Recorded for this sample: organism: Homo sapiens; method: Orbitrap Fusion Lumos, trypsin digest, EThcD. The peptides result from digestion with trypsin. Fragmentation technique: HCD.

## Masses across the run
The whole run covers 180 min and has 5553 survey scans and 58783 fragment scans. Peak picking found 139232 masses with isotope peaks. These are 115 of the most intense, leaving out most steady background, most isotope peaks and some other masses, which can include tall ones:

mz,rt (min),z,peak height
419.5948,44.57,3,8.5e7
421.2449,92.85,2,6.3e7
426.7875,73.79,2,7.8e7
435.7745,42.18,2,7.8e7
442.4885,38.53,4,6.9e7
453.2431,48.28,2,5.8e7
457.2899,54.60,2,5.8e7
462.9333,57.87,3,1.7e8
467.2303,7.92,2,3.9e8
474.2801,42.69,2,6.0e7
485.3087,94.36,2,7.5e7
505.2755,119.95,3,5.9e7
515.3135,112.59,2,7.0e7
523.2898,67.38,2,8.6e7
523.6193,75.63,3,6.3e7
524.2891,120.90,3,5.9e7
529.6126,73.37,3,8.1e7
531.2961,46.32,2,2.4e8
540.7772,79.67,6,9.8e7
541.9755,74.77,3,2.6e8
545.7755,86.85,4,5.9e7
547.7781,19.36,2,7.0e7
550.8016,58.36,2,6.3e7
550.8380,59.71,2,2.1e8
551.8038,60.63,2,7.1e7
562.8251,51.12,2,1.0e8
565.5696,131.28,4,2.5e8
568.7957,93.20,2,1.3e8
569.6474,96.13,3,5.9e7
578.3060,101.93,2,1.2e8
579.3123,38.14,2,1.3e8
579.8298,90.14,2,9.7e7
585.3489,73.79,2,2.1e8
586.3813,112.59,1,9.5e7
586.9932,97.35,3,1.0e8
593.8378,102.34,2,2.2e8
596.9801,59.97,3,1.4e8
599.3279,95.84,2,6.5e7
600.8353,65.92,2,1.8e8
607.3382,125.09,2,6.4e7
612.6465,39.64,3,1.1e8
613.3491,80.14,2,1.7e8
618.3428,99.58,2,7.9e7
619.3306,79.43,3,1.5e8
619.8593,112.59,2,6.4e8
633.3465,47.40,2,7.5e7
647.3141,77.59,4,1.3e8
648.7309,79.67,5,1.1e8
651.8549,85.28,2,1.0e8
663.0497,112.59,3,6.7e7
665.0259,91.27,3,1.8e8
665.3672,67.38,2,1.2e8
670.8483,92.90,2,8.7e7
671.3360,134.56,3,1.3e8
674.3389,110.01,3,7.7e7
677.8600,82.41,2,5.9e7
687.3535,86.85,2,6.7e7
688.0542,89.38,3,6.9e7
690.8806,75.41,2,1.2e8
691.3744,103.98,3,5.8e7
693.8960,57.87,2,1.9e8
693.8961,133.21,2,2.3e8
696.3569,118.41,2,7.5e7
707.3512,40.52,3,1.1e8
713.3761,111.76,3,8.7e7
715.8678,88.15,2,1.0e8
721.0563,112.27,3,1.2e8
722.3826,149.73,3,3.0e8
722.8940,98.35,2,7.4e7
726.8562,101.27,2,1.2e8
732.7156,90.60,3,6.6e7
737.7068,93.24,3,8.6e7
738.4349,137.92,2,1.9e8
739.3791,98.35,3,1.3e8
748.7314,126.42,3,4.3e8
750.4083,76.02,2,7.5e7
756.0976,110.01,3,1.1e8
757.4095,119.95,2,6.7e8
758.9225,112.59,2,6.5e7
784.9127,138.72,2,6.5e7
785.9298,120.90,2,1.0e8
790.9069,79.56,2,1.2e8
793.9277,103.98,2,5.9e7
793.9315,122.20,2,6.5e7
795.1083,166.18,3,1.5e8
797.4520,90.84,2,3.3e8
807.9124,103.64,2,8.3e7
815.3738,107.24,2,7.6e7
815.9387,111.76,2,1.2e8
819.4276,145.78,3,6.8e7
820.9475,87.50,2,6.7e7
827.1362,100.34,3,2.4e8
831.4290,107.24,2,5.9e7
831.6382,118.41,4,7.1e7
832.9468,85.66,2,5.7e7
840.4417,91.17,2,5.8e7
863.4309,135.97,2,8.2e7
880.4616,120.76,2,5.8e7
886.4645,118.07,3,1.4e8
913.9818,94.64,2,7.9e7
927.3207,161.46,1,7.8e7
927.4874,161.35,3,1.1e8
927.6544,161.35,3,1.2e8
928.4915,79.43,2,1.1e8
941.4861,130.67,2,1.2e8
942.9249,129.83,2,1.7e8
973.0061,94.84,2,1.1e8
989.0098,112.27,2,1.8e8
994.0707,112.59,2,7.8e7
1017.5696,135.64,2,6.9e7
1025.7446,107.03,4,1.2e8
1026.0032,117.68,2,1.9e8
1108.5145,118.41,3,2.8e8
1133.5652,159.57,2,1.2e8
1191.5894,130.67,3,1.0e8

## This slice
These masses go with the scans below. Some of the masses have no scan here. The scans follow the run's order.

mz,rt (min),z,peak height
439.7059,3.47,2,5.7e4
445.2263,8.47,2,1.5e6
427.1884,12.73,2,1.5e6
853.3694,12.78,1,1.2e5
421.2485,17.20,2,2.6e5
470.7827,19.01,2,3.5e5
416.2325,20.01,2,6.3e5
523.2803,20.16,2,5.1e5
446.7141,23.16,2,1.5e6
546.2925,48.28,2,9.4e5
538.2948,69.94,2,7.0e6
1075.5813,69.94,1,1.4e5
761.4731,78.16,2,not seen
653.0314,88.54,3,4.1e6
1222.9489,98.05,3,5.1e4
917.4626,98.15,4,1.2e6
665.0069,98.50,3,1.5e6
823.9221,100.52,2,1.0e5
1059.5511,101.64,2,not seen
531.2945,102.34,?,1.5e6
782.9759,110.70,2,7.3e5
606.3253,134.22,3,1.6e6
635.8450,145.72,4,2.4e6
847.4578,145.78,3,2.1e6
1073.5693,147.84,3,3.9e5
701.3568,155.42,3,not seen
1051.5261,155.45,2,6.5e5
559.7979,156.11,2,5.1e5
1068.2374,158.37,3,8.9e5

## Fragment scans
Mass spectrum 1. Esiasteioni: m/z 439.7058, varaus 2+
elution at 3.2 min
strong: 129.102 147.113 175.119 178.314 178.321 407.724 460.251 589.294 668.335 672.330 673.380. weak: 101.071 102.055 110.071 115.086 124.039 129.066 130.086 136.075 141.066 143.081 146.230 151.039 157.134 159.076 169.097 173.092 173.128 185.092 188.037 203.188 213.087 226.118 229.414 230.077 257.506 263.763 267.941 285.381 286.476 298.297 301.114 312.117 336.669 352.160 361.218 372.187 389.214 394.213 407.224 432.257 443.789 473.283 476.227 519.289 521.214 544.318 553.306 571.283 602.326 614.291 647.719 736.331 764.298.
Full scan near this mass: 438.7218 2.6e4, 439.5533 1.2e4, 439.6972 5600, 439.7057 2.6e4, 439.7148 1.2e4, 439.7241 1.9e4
Best hit: AAM[Oxidation]EAVDR [confident]
Peak annotations: 175.119 is y1; 589.294 is y5; 460.251 is y4; 672.330 is y6-CH4SO; 115.086 is a2; 736.331 is y6; 143.081 is b2; 226.118 is b3-CH4SO; 389.214 is y3; 571.283 is y5-H2O; 372.187 is y3-NH3; 102.055 is E immonium

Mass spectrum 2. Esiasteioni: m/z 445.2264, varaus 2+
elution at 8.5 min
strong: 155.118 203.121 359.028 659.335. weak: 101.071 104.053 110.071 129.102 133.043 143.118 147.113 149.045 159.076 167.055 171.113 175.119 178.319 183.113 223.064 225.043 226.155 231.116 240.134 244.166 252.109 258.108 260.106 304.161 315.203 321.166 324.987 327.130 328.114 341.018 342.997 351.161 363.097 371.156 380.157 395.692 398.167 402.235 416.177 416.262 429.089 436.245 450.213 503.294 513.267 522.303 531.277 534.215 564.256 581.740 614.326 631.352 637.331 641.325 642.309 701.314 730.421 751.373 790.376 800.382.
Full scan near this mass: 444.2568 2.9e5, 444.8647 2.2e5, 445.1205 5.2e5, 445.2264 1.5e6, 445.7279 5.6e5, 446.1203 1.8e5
Best hit: VMQESAPK [confident]
Peak annotations: 203.121 is a2; 659.335 is y6; 244.166 is y2; 790.376 is y7; 642.309 is y6-NH3; 531.277 is y5; 402.235 is y4; 641.325 is y6-H2O; 104.053 is M immonium; 231.116 is b2; 101.071 is Q immonium; 129.102 is y1-H2O; 315.203 is y3; 226.155 is y2-H2O; 147.113 is y1; 321.166 is y6-H2O^2; 416.177 is internal QESA; 395.692 is y7^2; 513.267 is y5-H2O
Probably co-isolated: VASDC[Carbamidomethyl]VHNSGMR, charge 3, m/z 444.86; its peaks: 171.113 is b2; 175.119 is y1; 450.213 is y4; 564.256 is y5; 701.314 is y6; 800.382 is y7

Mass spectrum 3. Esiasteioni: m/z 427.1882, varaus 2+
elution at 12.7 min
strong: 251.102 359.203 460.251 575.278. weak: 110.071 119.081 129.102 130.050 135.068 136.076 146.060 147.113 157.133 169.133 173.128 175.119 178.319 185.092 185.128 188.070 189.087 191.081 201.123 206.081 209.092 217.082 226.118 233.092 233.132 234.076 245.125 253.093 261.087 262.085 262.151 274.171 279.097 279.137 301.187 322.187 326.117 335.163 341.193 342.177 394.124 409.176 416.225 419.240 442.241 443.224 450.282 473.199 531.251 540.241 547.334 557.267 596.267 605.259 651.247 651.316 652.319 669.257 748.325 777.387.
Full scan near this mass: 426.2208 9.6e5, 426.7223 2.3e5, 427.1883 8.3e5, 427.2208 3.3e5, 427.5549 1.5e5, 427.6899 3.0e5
Best hit: DYDTPSR [confident]
Peak annotations: 251.102 is a2; 575.278 is y5; 460.251 is y4; 359.203 is y3; 136.076 is Y immonium; 557.267 is y5-H2O; 175.119 is y1; 279.097 is b2; 342.177 is y3-NH3; 394.124 is b3; 217.082 is internal DT; 261.087 is b2-H2O; 442.241 is y4-H2O; 262.151 is y2; 341.193 is y3-H2O; 443.224 is y4-NH3; 279.137 is y5-H2O^2; 185.092 is internal PS; 189.087 is internal DT-CO; 245.125 is y2-NH3

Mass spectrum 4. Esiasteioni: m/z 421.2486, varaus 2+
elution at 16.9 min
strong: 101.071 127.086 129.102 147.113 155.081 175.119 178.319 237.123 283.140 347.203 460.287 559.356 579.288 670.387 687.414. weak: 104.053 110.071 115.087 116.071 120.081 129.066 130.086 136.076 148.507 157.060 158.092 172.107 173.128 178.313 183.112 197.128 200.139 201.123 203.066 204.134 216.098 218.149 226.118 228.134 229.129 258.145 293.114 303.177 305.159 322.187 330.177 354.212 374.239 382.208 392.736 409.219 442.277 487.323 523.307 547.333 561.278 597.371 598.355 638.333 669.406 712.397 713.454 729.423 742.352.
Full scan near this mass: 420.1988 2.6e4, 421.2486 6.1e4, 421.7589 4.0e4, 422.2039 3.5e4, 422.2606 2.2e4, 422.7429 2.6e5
Best hit: GPQVLTAR [fairly confident]
Peak annotations: 559.356 is y5; 460.287 is y4; 687.414 is y6; 101.071 is Q immonium; 127.086 is a2; 175.119 is y1; 347.203 is y3; 670.387 is y6-NH3; 155.081 is b2; 283.140 is b3; 226.118 is internal PQ; 392.736 is y7^2; 228.134 is internal QV; 354.212 is a4; 200.139 is internal QV-CO; 330.177 is y3-NH3; 442.277 is y4-H2O; 158.092 is y1-NH3; 382.208 is b4; 229.129 is y2-NH3; 669.406 is y6-H2O

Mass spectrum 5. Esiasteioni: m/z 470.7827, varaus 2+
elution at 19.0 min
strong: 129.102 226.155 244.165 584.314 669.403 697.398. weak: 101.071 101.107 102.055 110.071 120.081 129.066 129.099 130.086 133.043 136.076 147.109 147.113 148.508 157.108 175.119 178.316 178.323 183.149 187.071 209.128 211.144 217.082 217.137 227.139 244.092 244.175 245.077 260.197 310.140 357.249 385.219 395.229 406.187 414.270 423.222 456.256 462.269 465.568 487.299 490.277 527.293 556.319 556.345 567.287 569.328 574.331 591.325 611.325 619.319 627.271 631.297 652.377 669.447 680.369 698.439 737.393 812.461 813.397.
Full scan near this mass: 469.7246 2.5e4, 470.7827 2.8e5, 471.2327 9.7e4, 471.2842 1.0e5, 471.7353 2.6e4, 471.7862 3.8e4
Best hit: RIDAAGLPK [tentative]; or RLDAAGLPK [tentative]
Leucine and isoleucine cannot be told apart here.
Peak annotations for the first candidate: 697.398 is b7; 244.165 is y2; 669.403 is a7; 584.314 is b6; 129.102 is y1-H2O; 226.155 is y2-H2O; 147.113 is y1; 357.249 is y3; 385.219 is b3; 129.066 is internal AG; 101.071 is internal AG-CO; 680.369 is b7-NH3; 462.269 is precursor-NH3^2; 456.256 is b4; 567.287 is b6-NH3; 527.293 is b5; 130.086 is y1-NH3; 101.107 is K immonium; 211.144 is internal LP; 183.149 is internal LP-CO; 556.319 is a6; 227.139 is y2-NH3; 187.071 is internal DA; 556.345 is y6; 414.270 is y4

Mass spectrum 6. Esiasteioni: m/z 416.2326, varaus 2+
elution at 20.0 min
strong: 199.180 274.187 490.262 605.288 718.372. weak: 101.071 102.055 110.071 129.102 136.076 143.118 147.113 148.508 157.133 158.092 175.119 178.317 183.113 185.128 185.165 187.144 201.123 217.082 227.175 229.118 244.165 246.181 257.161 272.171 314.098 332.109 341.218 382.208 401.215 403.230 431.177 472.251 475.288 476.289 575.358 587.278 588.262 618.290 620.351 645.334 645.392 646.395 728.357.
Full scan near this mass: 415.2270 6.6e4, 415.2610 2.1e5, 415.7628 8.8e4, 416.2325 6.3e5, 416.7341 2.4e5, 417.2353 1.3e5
Best hit: LIDSEVR [fairly confident]
Peak annotations: 605.288 is y5; 199.180 is a2; 490.262 is y4; 274.187 is y2; 718.372 is y6; 175.119 is y1; 227.175 is b2; 257.161 is y2-NH3; 332.109 is internal DSE; 314.098 is internal DSE-H2O; 587.278 is y5-H2O; 588.262 is y5-NH3; 201.123 is internal ID-CO; 158.092 is y1-NH3; 229.118 is internal ID; 403.230 is y3; 217.082 is internal SE; 102.055 is E immonium; 431.177 is internal DSEV; 472.251 is y4-H2O

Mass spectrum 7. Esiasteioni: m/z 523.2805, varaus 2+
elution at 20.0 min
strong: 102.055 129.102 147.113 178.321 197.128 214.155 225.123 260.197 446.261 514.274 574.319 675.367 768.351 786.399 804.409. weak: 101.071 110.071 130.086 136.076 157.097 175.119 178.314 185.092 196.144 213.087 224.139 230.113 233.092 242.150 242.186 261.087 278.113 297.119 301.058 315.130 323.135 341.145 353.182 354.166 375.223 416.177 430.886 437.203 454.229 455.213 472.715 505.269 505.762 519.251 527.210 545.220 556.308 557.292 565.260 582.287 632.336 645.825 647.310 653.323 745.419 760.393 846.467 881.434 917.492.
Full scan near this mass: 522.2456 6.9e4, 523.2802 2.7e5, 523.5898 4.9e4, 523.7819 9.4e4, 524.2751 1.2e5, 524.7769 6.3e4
Best hit: QLETQADIK [confident]
Peak annotations: 514.274 is precursor-H2O^2; 768.351 is b7-H2O; 260.197 is y2; 804.409 is y7; 675.367 is y6; 147.113 is y1; 446.261 is y4; 214.155 is a2; 129.102 is y1-H2O; 225.123 is b2-NH3; 574.319 is y5; 786.399 is y7-H2O; 102.055 is E immonium; 375.223 is y3; 557.292 is y5-NH3; 130.086 is y1-NH3; 917.492 is y8; 224.139 is b2-H2O; 242.150 is b2; 354.166 is b3-NH3; 416.177 is internal TQAD; 881.434 is b8-H2O; 353.182 is b3-H2O; 230.113 is internal TQ; 101.071 is a1; 455.213 is b4-NH3; 582.287 is b5-H2O; 242.186 is y2-H2O; 653.323 is b6-H2O; 315.130 is internal QAD; 556.308 is y5-H2O; 454.229 is b4-H2O

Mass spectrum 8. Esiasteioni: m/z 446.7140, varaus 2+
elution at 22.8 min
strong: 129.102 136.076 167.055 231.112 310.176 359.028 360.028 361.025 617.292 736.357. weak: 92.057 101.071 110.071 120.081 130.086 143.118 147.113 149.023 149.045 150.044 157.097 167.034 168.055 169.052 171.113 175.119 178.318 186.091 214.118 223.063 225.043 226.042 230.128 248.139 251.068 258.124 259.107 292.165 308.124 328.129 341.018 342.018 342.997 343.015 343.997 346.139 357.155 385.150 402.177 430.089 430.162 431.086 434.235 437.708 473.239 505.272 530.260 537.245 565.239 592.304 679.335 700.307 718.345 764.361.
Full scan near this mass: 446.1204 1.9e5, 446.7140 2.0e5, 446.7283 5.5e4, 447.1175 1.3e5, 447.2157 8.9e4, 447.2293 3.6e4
Best hit: QFSGYYK [confident]
Peak annotations: 129.102 is y1-H2O; 617.292 is y5; 136.076 is Y immonium; 310.176 is y2; 147.113 is y1; 530.260 is y4; 120.081 is F immonium; 437.708 is precursor-H2O^2; 565.239 is b5-H2O; 130.086 is y1-NH3; 308.124 is internal SGY; 248.139 is a2; 473.239 is y3; 258.124 is b2-H2O; 259.107 is b2-NH3; 402.177 is b4-H2O; 101.071 is a1; 292.165 is y2-H2O; 764.361 is y6; 346.139 is b3-NH3

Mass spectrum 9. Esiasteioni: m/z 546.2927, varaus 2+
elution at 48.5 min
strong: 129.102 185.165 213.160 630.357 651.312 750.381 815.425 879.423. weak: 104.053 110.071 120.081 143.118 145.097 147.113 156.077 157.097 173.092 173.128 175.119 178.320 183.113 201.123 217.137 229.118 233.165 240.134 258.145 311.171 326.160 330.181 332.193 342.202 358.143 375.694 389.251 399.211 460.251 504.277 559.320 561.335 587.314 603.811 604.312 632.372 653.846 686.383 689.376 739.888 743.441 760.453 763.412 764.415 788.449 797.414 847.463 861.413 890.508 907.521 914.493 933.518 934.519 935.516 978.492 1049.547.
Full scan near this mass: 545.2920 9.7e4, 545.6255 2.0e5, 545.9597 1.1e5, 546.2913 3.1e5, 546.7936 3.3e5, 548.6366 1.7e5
Best hit: LVEVM[Oxidation]DTLR [confident]
Peak annotations: 879.423 is y7; 185.165 is a2; 815.425 is y7-CH4SO; 750.381 is y6; 213.160 is b2; 651.312 is y5; 686.383 is y6-CH4SO; 504.277 is y4; 978.492 is y8; 342.202 is b3; 389.251 is y3; 587.314 is y5-CH4SO; 861.413 is y7-H2O; 229.118 is internal VE; 914.493 is y8-CH4SO; 175.119 is y1; 326.160 is y5^2; 104.053 is M immonium; 375.694 is y6^2
Probably co-isolated: VTFIAVQGQK, charge 2, m/z 545.82; its peaks: 147.113 is y1; 201.123 is b2; 332.193 is y3; 460.251 is y4; 559.320 is y5; 630.357 is y6; 743.441 is y7; 890.508 is y8

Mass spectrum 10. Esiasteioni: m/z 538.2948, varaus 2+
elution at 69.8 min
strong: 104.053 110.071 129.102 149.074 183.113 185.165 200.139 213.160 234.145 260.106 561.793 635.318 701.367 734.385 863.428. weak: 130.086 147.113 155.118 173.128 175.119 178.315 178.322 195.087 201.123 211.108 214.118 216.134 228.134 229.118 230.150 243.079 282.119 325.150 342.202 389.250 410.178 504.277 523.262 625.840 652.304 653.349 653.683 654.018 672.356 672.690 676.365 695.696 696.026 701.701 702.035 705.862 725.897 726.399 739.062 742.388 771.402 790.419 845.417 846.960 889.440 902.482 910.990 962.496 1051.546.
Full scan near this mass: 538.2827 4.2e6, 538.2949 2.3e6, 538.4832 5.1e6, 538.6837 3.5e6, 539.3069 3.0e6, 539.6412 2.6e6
Compared with scan 9, the neutral mass is about 16.00 Da lighter. Shared peaks include scan 9's b2, b3, y1, y3 and y4. Moved by the same mass: scan 9's y5 to 635.318, y6 to 734.385, y7 to 863.428, y8 to 962.496.
Best hit: LVEVMDTLR [confident]
Peak annotations: 863.428 is y7; 104.053 is M immonium; 185.165 is a2; 734.385 is y6; 635.318 is y5; 213.160 is b2; 389.250 is y3; 962.496 is y8; 845.417 is y7-H2O; 504.277 is y4; 342.202 is b3; 175.119 is y1

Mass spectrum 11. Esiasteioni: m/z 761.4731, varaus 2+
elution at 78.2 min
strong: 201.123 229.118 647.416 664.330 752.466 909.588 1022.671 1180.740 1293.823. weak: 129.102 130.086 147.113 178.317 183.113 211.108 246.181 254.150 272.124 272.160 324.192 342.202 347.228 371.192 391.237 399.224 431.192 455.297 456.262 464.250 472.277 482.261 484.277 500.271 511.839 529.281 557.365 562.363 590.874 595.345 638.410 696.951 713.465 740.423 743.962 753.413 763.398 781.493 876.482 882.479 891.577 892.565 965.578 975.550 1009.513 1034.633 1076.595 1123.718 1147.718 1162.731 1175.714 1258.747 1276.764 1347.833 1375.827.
Best hit: EVIGTLPVRPLTVK [leaning]; or EVLGTLPVRPLTVK [doubtful]
Leucine and isoleucine cannot be told apart here.
Peak annotations for the first candidate: 909.588 is y8; 1180.740 is y11; 229.118 is b2; 647.416 is y12^2; 752.466 is precursor-H2O^2; 201.123 is a2; 1293.823 is y12; 1022.671 is y9; 482.261 is b5-H2O; 590.874 is y11^2; 1123.718 is y10; 147.113 is y1; 129.102 is y1-H2O; 500.271 is b5; 1375.827 is b13; 595.345 is b6-H2O; 342.202 is b3; 455.297 is y8^2; 1276.764 is b12; 254.150 is internal IGT-H2O; 272.160 is internal IGT; 211.108 is b2-H2O; 246.181 is y2; 892.565 is y8-NH3; 891.577 is y8-H2O; 713.465 is y6; 557.365 is y5; 347.228 is y3; 696.951 is y13^2; 1147.718 is a11; 638.410 is y12-H2O^2; 1347.833 is a13; 1175.714 is b11; 324.192 is b3-H2O; 130.086 is y1-NH3; 399.224 is b4; 965.578 is b9; 1162.731 is y11-H2O; 511.839 is y9^2; 562.363 is y10^2; 1258.747 is b12-H2O; 472.277 is a5
Probably co-isolated: ATGSGATVLVPAFDSK, charge 2, m/z 760.90; its peaks: 664.330 is y6; 763.398 is y7; 876.482 is y8; 975.550 is y9; 1076.595 is y10

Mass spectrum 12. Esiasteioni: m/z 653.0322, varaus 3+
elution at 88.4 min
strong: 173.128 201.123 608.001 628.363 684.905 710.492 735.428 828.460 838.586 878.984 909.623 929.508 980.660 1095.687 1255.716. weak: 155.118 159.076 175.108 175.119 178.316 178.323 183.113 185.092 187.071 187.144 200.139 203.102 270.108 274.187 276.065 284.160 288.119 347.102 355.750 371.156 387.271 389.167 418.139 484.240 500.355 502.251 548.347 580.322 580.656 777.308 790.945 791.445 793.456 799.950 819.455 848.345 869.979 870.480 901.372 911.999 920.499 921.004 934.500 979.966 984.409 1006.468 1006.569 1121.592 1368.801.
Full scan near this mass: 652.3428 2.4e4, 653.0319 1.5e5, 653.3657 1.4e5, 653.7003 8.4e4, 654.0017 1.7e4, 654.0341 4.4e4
Best hit: VTTGETLC[Carbamidomethyl]DAAKPIILVR [confident]
Peak annotations: 710.492 is y6; 878.984 is y16^2; 828.460 is y15^2; 735.428 is y13^2; 173.128 is a2; 1255.716 is y11; 201.123 is b2; 628.363 is y11^2; 909.623 is y8; 838.586 is y7; 1095.687 is y10; 929.508 is y17^2; 980.660 is y9; 684.905 is y12^2; 799.950 is y14^2; 183.113 is b2-H2O; 288.119 is internal TGE; 175.119 is y1; 284.160 is b3-H2O; 870.480 is y16-H2O^2 13C; 387.271 is y3; 500.355 is y4; 389.167 is internal TTGE; 1368.801 is y12; 159.076 is internal TG; 869.979 is y16-H2O^2; 175.108 is internal TT-CO; 791.445 is y14-H2O^2 13C; 921.004 is y17-H2O^2 13C; 819.455 is y15-H2O^2; 790.945 is y14-H2O^2; 270.108 is internal TGE-H2O; 203.102 is internal TT; 548.347 is y10^2; 185.092 is internal TT-H2O; 355.750 is y6^2; 418.139 is internal C[Carbamidomethyl]DAA; 920.499 is y17-H2O^2; 347.102 is internal C[Carbamidomethyl]DA; 276.065 is internal C[Carbamidomethyl]D; 274.187 is y2; 200.139 is internal AK; 187.071 is internal GE

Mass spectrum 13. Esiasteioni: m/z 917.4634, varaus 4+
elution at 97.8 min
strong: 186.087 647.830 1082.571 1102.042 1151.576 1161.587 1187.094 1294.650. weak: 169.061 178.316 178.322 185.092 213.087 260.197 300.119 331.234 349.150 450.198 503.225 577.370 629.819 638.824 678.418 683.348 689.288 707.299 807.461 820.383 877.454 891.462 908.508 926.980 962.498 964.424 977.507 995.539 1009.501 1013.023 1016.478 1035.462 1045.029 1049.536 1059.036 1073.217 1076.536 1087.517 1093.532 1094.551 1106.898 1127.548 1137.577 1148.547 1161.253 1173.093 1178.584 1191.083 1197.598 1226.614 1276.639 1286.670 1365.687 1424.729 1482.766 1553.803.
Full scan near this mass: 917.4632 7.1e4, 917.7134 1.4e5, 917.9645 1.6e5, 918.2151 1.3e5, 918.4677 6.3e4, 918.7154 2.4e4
Best hit: GQYTAGEIAGKPLPGYREEANVAPDSSTETFVALK [confident]
Peak annotations: 1294.650 is y12; 647.830 is y12^2; 1187.094 is b23^2; 1102.042 is b21^2; 1161.587 is y33^3 13C; 186.087 is b2; 1151.576 is b22^2; 1082.571 is y10; 1197.598 is y11; 169.061 is b2-NH3; 1161.253 is y33^3; 908.508 is y8; 1009.501 is b19^2; 807.461 is y7; 213.087 is internal PD; 995.539 is y9; 331.234 is y3; 638.824 is y12-H2O^2; 678.418 is y6; 349.150 is b3; 1106.898 is y32^3; 1178.584 is b23-NH3^2; 1276.639 is y12-H2O; 1365.687 is y13; 300.119 is internal PDS; 1191.083 is y22^2; 1093.532 is b21-NH3^2; 503.225 is b5-H2O; 683.348 is y13^2; 1073.217 is y31^3; 820.383 is b8; 450.198 is b4; 1049.536 is y30^3; 260.197 is y2; 707.299 is b7; 1226.614 is b24-H2O^2; 577.370 is y5; 689.288 is b7-H2O; 1076.536 is b11; 1045.029 is b20^2; 1286.670 is b13; 185.092 is internal PD-CO

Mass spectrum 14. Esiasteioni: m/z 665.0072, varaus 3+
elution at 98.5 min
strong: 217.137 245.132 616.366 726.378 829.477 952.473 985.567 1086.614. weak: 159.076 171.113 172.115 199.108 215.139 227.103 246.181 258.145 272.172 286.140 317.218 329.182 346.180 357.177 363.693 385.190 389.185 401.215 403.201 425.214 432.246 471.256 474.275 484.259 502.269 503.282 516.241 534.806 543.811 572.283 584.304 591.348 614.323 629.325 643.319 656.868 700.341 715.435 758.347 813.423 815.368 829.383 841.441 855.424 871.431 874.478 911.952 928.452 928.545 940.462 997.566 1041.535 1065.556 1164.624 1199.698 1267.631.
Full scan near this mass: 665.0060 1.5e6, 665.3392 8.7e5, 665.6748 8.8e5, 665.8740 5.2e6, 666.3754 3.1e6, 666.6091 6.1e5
Best hit: LGDAFSTHVLPEPLDEPR [confident]
Peak annotations: 952.473 is y8; 726.378 is y6; 928.452 is b9; 1065.556 is y9; 272.172 is y2; 1041.535 is b10; 363.693 is y6^2; 286.140 is b3; 940.462 is y17^2; 516.241 is y4; 171.113 is b2; 401.215 is y3; 829.383 is b8; 1164.624 is y10; 258.145 is a3; 629.325 is y5; 357.177 is b4; 855.424 is y7; 911.952 is y16^2; 425.214 is internal STHV; 1267.631 is b12; 329.182 is a4
Probably co-isolated: MLTGVNVLADAVK, charge 2, m/z 665.87; its peaks: 245.132 is b2; 246.181 is y2; 317.218 is y3; 346.180 is b3; 403.201 is b4; 432.246 is y4; 502.269 is b5; 503.282 is y5; 616.366 is y6; 715.435 is y7; 829.477 is y8; 928.545 is y9; 985.567 is y10; 1086.614 is y11; 1199.698 is y12

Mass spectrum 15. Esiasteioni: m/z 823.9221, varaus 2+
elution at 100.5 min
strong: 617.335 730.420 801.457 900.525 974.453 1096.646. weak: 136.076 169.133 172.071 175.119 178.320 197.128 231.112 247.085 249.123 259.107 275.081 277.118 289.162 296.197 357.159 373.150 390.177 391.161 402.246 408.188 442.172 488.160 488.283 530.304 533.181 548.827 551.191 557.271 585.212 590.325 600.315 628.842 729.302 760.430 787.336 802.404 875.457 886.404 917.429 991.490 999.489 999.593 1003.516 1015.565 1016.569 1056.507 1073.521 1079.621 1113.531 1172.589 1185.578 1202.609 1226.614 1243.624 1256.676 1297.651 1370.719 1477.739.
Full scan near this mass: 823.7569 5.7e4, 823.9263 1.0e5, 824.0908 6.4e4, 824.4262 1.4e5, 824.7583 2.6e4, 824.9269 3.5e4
Best hit: EFNC[Carbamidomethyl]PVVALSQLNR [confident]
Peak annotations: 1096.646 is y10; 801.457 is y7; 900.525 is y8; 617.335 is y5; 730.420 is y6; 373.150 is b3-H2O; 1256.676 is y11; 999.593 is y9; 533.181 is b4-H2O; 275.081 is internal NC[Carbamidomethyl]; 175.119 is y1; 249.123 is a2; 391.161 is b3; 551.191 is b4; 277.118 is b2; 259.107 is b2-H2O; 1370.719 is y12; 530.304 is y4; 169.133 is internal PV-CO; 357.159 is internal C[Carbamidomethyl]PV; 1079.621 is y10-NH3; 197.128 is internal PV; 289.162 is y2; 296.197 is internal PVV; 600.315 is y5-NH3; 628.842 is y11^2; 548.827 is y10^2; 402.246 is y3; 247.085 is internal NC[Carbamidomethyl]-CO; 729.302 is b6-H2O

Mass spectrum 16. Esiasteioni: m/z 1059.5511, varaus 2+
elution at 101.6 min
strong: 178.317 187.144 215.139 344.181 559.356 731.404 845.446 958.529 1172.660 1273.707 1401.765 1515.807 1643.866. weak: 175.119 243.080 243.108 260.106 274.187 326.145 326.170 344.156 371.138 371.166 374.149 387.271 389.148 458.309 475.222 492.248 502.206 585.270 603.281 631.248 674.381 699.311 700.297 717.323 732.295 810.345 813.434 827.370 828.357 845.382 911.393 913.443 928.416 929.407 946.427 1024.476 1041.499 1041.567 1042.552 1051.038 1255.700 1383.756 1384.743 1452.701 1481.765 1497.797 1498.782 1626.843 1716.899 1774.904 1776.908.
Best hit: TLEMQNQTITLNGDTALVR [confident]
Peak annotations: 1273.707 is y12; 845.446 is y8; 1172.660 is y11; 1515.807 is y14; 958.529 is y9; 344.181 is b3; 1401.765 is y13; 559.356 is y5; 731.404 is y7; 187.144 is a2; 215.139 is b2; 1643.866 is y15; 1384.743 is y13-NH3; 175.119 is y1; 1626.843 is y15-NH3; 1498.782 is y14-NH3; 717.323 is b6; 260.106 is internal MQ; 929.407 is b8-NH3; 928.416 is b8-H2O; 387.271 is y3; 828.357 is b7-NH3; 475.222 is b4; 845.382 is b7; 1042.552 is y10-NH3; 700.297 is b6-NH3; 243.108 is internal QN; 326.170 is b3-H2O; 1383.756 is y13-H2O; 603.281 is b5; 458.309 is y4; 389.148 is internal EMQ; 1041.567 is y10-H2O; 374.149 is internal MQN; 371.138 is internal EMQ-H2O; 585.270 is b5-H2O; 699.311 is b6-H2O; 274.187 is y2; 946.427 is b8; 827.370 is b7-H2O; 1051.038 is precursor-NH3^2; 1255.700 is y12-H2O; 674.381 is y6; 813.434 is y15-H2O^2; 1041.499 is b9-H2O; 1497.797 is y14-H2O; 502.206 is internal MQNQ; 1774.904 is y16; 371.166 is internal QNQ; 326.145 is internal NQT-H2O; 344.156 is internal NQT

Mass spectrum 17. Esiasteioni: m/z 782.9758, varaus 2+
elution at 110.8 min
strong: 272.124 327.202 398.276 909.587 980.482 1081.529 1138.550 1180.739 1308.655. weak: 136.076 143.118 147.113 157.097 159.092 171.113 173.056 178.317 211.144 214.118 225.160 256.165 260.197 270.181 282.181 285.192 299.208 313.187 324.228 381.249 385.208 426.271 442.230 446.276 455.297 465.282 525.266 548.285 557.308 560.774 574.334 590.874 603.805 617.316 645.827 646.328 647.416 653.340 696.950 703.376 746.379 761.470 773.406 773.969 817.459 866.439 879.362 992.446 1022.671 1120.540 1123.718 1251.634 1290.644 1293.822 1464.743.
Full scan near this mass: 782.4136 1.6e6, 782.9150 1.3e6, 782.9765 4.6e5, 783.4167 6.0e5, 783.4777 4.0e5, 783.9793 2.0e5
Best hit: [Carbamyl]-EVIGTLPVRPLTVK [tentative]; or [Carbamyl]-EVLGTLPVRPLTVK [tentative]
Leucine and isoleucine cannot be told apart here.
Peak annotations for the first candidate: 909.587 is y8; 1180.739 is y11; 272.124 is b2; 147.113 is y1; 173.056 is b1; 525.266 is b5-H2O; 385.208 is b3; 1123.718 is y10; 1293.822 is y12; 647.416 is y12^2; 1022.671 is y9; 442.230 is b4; 455.297 is y8^2; 590.874 is y11^2; 773.969 is precursor-H2O^2; 696.950 is y13^2; 270.181 is internal VIG

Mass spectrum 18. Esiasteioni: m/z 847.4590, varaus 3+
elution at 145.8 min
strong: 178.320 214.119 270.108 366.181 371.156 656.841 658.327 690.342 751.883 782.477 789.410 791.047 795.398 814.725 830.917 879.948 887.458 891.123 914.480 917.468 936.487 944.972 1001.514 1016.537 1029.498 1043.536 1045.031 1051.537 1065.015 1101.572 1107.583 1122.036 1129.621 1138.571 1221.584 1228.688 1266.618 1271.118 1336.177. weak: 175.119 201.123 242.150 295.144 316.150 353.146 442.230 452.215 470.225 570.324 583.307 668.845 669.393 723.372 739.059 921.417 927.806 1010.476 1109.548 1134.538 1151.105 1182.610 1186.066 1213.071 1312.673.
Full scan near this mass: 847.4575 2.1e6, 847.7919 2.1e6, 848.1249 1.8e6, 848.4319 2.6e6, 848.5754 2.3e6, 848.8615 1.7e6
Best hit: VNIKDVLSEGQEVIVQVEKEER [confident]
Peak annotations: 1016.537 is y8; 1129.621 is y9; 214.119 is b2; 917.468 is y7; 1043.536 is y18^2; 879.948 is y15^2; 1107.583 is y19^2; 690.342 is y5; 789.410 is y6; 936.487 is y16^2; 656.841 is b12^2; 782.477 is b7; 1228.688 is y10; 669.393 is b6; 1312.673 is b12; 175.119 is y1; 570.324 is b5

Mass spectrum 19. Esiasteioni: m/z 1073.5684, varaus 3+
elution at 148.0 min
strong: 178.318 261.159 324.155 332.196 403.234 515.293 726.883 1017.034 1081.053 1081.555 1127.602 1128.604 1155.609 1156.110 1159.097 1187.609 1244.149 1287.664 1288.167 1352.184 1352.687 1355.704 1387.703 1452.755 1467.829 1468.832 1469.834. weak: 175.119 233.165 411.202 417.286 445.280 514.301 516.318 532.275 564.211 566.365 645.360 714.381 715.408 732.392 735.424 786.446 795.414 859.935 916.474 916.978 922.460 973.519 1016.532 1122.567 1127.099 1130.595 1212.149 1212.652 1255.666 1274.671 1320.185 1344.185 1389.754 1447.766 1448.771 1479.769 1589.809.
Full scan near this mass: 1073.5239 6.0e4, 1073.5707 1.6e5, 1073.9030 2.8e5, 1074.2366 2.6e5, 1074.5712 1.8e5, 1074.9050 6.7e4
Best hit: IFALAESLGGVESLIEHPAIM[Oxidation]THASIPAATR [leaning]; or LFALAESLGGVESLIEHPAIM[Oxidation]THASIPAATR [doubtful]
Leucine and isoleucine cannot be told apart here.
Peak annotations for the first candidate: 332.196 is b3; 1288.167 is y25^2 13C; 1352.687 is b26^2; 1452.755 is y14; 1081.555 is y20^2 13C; 261.159 is b2; 515.293 is y5; 1387.703 is y27^2; 1287.664 is y25^2; 1159.097 is y22^2; 1352.184 is y26^2; 1244.149 is y24^2; 726.883 is y14^2; 403.234 is internal FALA; 1017.034 is y19^2 13C; 1355.704 is y13; 1081.053 is y20^2; 1212.652 is y24-CH4SO^2 13C; 795.414 is y15^2; 233.165 is a2; 1016.532 is y19^2; 1320.185 is y26-CH4SO^2; 1589.809 is y15; 1255.666 is y25-CH4SO^2; 445.280 is b4; 859.935 is y16^2; 786.446 is y8; 732.392 is b7; 1130.595 is y21^2; 1274.671 is b13; 714.381 is b7-H2O; 417.286 is a4; 916.978 is y17^2 13C; 175.119 is y1; 1127.099 is y22-CH4SO^2; 1212.149 is y24-CH4SO^2; 645.360 is b6; 1479.769 is y29^2; 1447.766 is y29-CH4SO^2; 516.318 is b5; 916.474 is y17^2; 715.408 is y7

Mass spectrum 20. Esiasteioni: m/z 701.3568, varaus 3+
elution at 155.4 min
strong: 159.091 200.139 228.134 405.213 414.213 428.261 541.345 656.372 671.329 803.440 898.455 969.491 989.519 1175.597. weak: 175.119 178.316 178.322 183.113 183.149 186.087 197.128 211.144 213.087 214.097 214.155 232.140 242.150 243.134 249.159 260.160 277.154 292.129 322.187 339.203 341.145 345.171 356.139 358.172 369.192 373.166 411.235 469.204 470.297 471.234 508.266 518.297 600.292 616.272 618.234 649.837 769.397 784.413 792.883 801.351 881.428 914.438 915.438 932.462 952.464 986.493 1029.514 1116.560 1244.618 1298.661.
Best hit: IYQLPDQQFANLYWFR [tentative]; or LYQLPDQQFANLYWFR [tentative]
Leucine and isoleucine cannot be told apart here.
Peak annotations for the first candidate: 159.091 is W immonium; 671.329 is y4; 405.213 is b3; 898.455 is y6; 969.491 is y7; 1116.560 is y8; 508.266 is y3; 249.159 is a2; 784.413 is y5; 469.204 is internal PDQQ; 518.297 is b4; 341.145 is internal PDQ; 277.154 is b2; 175.119 is y1; 986.493 is b8; 322.187 is y2; 339.203 is internal QLP; 1244.618 is y9; 952.464 is y7-NH3; 881.428 is y6-NH3; 792.883 is y12^2; 616.272 is internal PDQQF

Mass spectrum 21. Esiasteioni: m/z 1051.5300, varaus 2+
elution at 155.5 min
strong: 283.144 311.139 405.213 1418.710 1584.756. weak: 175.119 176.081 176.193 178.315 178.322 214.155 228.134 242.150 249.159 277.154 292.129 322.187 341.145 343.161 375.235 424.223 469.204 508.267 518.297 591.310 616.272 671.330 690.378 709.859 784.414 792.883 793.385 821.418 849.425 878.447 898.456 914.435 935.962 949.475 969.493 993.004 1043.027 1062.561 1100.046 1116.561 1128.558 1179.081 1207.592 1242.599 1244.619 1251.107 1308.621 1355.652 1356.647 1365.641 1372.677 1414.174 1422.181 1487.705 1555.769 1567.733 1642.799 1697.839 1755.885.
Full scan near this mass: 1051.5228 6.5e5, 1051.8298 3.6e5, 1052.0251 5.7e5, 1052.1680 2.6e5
Best hit: IYQLPDQQFANLYWFR [tentative]; or LYQLPDQQFANLYWFR [tentative]
Leucine and isoleucine cannot be told apart here.
Peak annotations for the first candidate: 1584.756 is y12; 405.213 is b3; 1116.561 is y8; 249.159 is a2; 277.154 is b2; 1697.839 is y13; 1372.677 is y10; 969.493 is y7; 292.129 is internal YQ; 671.330 is y4; 508.267 is y3; 1244.619 is y9; 793.385 is y12^2 13C; 792.883 is y12^2; 898.456 is y6; 1487.705 is y11; 175.119 is y1; 322.187 is y2; 214.155 is internal QL-CO; 849.425 is y13^2; 1356.647 is y10-NH3 13C; 341.145 is internal PDQ; 1567.733 is y12-NH3; 1355.652 is y10-NH3; 518.297 is b4; 784.414 is y5; 242.150 is internal QL; 469.204 is internal PDQQ; 228.134 is internal NL; 616.272 is internal PDQQF
Probably co-isolated: FYINDSGTGNTLDLSHPC[Carbamidomethyl]VLQMVTDSLR, charge 3, m/z 1051.84; its peaks: 311.139 is b2; 375.235 is y3; 424.223 is b3; 591.310 is y5; 690.378 is y6; 821.418 is y7; 949.475 is y8; 1062.561 is y9; 1418.710 is y12; 1555.769 is y13; 1642.799 is y14; 1755.885 is y15

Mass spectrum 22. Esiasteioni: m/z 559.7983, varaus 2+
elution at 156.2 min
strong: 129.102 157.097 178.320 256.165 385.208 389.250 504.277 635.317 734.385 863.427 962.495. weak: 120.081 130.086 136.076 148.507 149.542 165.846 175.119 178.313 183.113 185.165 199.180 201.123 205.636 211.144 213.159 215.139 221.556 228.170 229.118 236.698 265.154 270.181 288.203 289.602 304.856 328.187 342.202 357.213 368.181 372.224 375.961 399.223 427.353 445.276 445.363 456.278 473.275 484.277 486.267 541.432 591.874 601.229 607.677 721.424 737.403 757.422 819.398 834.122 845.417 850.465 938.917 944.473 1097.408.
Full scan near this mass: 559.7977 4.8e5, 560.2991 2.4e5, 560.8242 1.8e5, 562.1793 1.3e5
Against scan 10, this peptide measures about 43.01 Da heavier. The peaks in common include that scan's y1, y3, y4, y5, y6, y7 and y8. Moved by the same mass: scan 10's b2 to 256.165, b3 to 385.208.
Best hit: [Carbamyl]-LVEVMDTLR [fairly confident]
Peak annotations: 863.427 is y7; 734.385 is y6; 157.097 is b1; 635.317 is y5; 129.102 is a1; 962.495 is y8; 256.165 is b2; 504.277 is y4; 385.208 is b3; 389.250 is y3; 229.118 is internal VE; 845.417 is y7-H2O; 175.119 is y1; 201.123 is internal VE-CO; 484.277 is b4; 357.213 is a3; 228.170 is a2; 372.224 is y3-NH3; 288.203 is y2; 486.267 is y4-H2O; 944.473 is b8; 328.187 is internal VEV; 456.278 is a4; 215.139 is internal TL

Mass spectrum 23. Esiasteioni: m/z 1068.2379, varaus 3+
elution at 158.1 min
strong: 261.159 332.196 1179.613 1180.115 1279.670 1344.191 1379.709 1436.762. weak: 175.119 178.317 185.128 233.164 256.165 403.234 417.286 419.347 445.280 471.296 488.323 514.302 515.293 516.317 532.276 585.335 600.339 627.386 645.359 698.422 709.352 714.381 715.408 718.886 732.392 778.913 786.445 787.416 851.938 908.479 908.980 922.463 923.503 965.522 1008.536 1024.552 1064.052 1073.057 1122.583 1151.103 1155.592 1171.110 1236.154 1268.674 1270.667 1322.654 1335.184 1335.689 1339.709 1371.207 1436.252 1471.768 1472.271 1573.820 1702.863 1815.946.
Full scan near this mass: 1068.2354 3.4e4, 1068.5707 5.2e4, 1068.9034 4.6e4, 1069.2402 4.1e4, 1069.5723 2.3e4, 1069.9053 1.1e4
Best hit: IFALAESLGGVESLIEHPAIMTHASIPAATR [leaning]; or LFALAESLGGVESLIEHPAIMTHASIPAATR [doubtful]
Leucine and isoleucine cannot be told apart here.
Peak annotations for the first candidate: 1180.115 is y23^2 13C; 1436.762 is y14; 1179.613 is y23^2; 332.196 is b3; 1379.709 is y27^2; 1279.670 is y25^2; 1344.191 is y26^2; 261.159 is b2; 1151.103 is y22^2; 515.293 is y5; 1236.154 is y24^2; 1573.820 is y15; 1073.057 is y20^2; 403.234 is internal FALA; 1008.536 is y19^2; 1155.592 is y11; 1122.583 is y21^2; 1472.271 is y29^2 13C; 233.164 is a2; 1024.552 is y10; 1335.689 is b26-H2O^2; 1702.863 is y16; 718.886 is y14^2; 908.980 is y17^2 13C; 445.280 is b4; 787.416 is y15^2; 786.445 is y8; 923.503 is y9; 715.408 is y7; 417.286 is a4; 645.359 is b6; 851.938 is y16^2; 908.479 is y17^2; 1471.768 is y29^2; 732.392 is b7; 488.323 is a5; 1371.207 is y27-NH3^2; 516.317 is b5; 256.165 is internal ALA; 1339.709 is y13; 185.128 is internal AL; 1436.252 is y28^2; 1171.110 is y23-NH3^2; 1815.946 is y17; 1335.184 is y26-H2O^2; 714.381 is b7-H2O; 175.119 is y1; 1064.052 is y20-H2O^2; 1268.674 is y12; 1270.667 is y25-H2O^2

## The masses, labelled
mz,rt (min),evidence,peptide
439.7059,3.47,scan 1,AAM[Oxidation]EAVDR
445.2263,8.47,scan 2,VMQESAPK
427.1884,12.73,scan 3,DYDTPSR
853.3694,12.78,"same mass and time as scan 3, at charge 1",DYDTPSR
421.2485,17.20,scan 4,GPQVLTAR
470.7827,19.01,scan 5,RIDAAGLPK (I or L uncertain)
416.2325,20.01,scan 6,LIDSEVR
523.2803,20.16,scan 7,QLETQADIK
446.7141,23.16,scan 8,QFSGYYK
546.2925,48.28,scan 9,LVEVM[Oxidation]DTLR
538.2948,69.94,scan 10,LVEVMDTLR
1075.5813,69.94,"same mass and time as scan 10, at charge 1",LVEVMDTLR
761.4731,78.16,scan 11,EVIGTLPVRPLTVK (I or L uncertain)
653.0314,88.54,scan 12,VTTGETLC[Carbamidomethyl]DAAKPIILVR
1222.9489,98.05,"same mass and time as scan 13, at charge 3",GQYTAGEIAGKPLPGYREEANVAPDSSTETFVALK
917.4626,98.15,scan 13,GQYTAGEIAGKPLPGYREEANVAPDSSTETFVALK
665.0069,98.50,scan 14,LGDAFSTHVLPEPLDEPR
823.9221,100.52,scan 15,EFNC[Carbamidomethyl]PVVALSQLNR
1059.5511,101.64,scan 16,TLEMQNQTITLNGDTALVR
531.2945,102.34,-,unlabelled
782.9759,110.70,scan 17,[Carbamyl]-EVIGTLPVRPLTVK (I or L uncertain)
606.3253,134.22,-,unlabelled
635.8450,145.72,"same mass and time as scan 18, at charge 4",VNIKDVLSEGQEVIVQVEKEER
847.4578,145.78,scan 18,VNIKDVLSEGQEVIVQVEKEER
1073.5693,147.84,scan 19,IFALAESLGGVESLIEHPAIM[Oxidation]THASIPAATR (I or L uncertain)
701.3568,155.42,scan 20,IYQLPDQQFANLYWFR (I or L uncertain)
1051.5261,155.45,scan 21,IYQLPDQQFANLYWFR (I or L uncertain)
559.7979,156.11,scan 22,[Carbamyl]-LVEVMDTLR
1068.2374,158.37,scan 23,IFALAESLGGVESLIEHPAIMTHASIPAATR (I or L uncertain)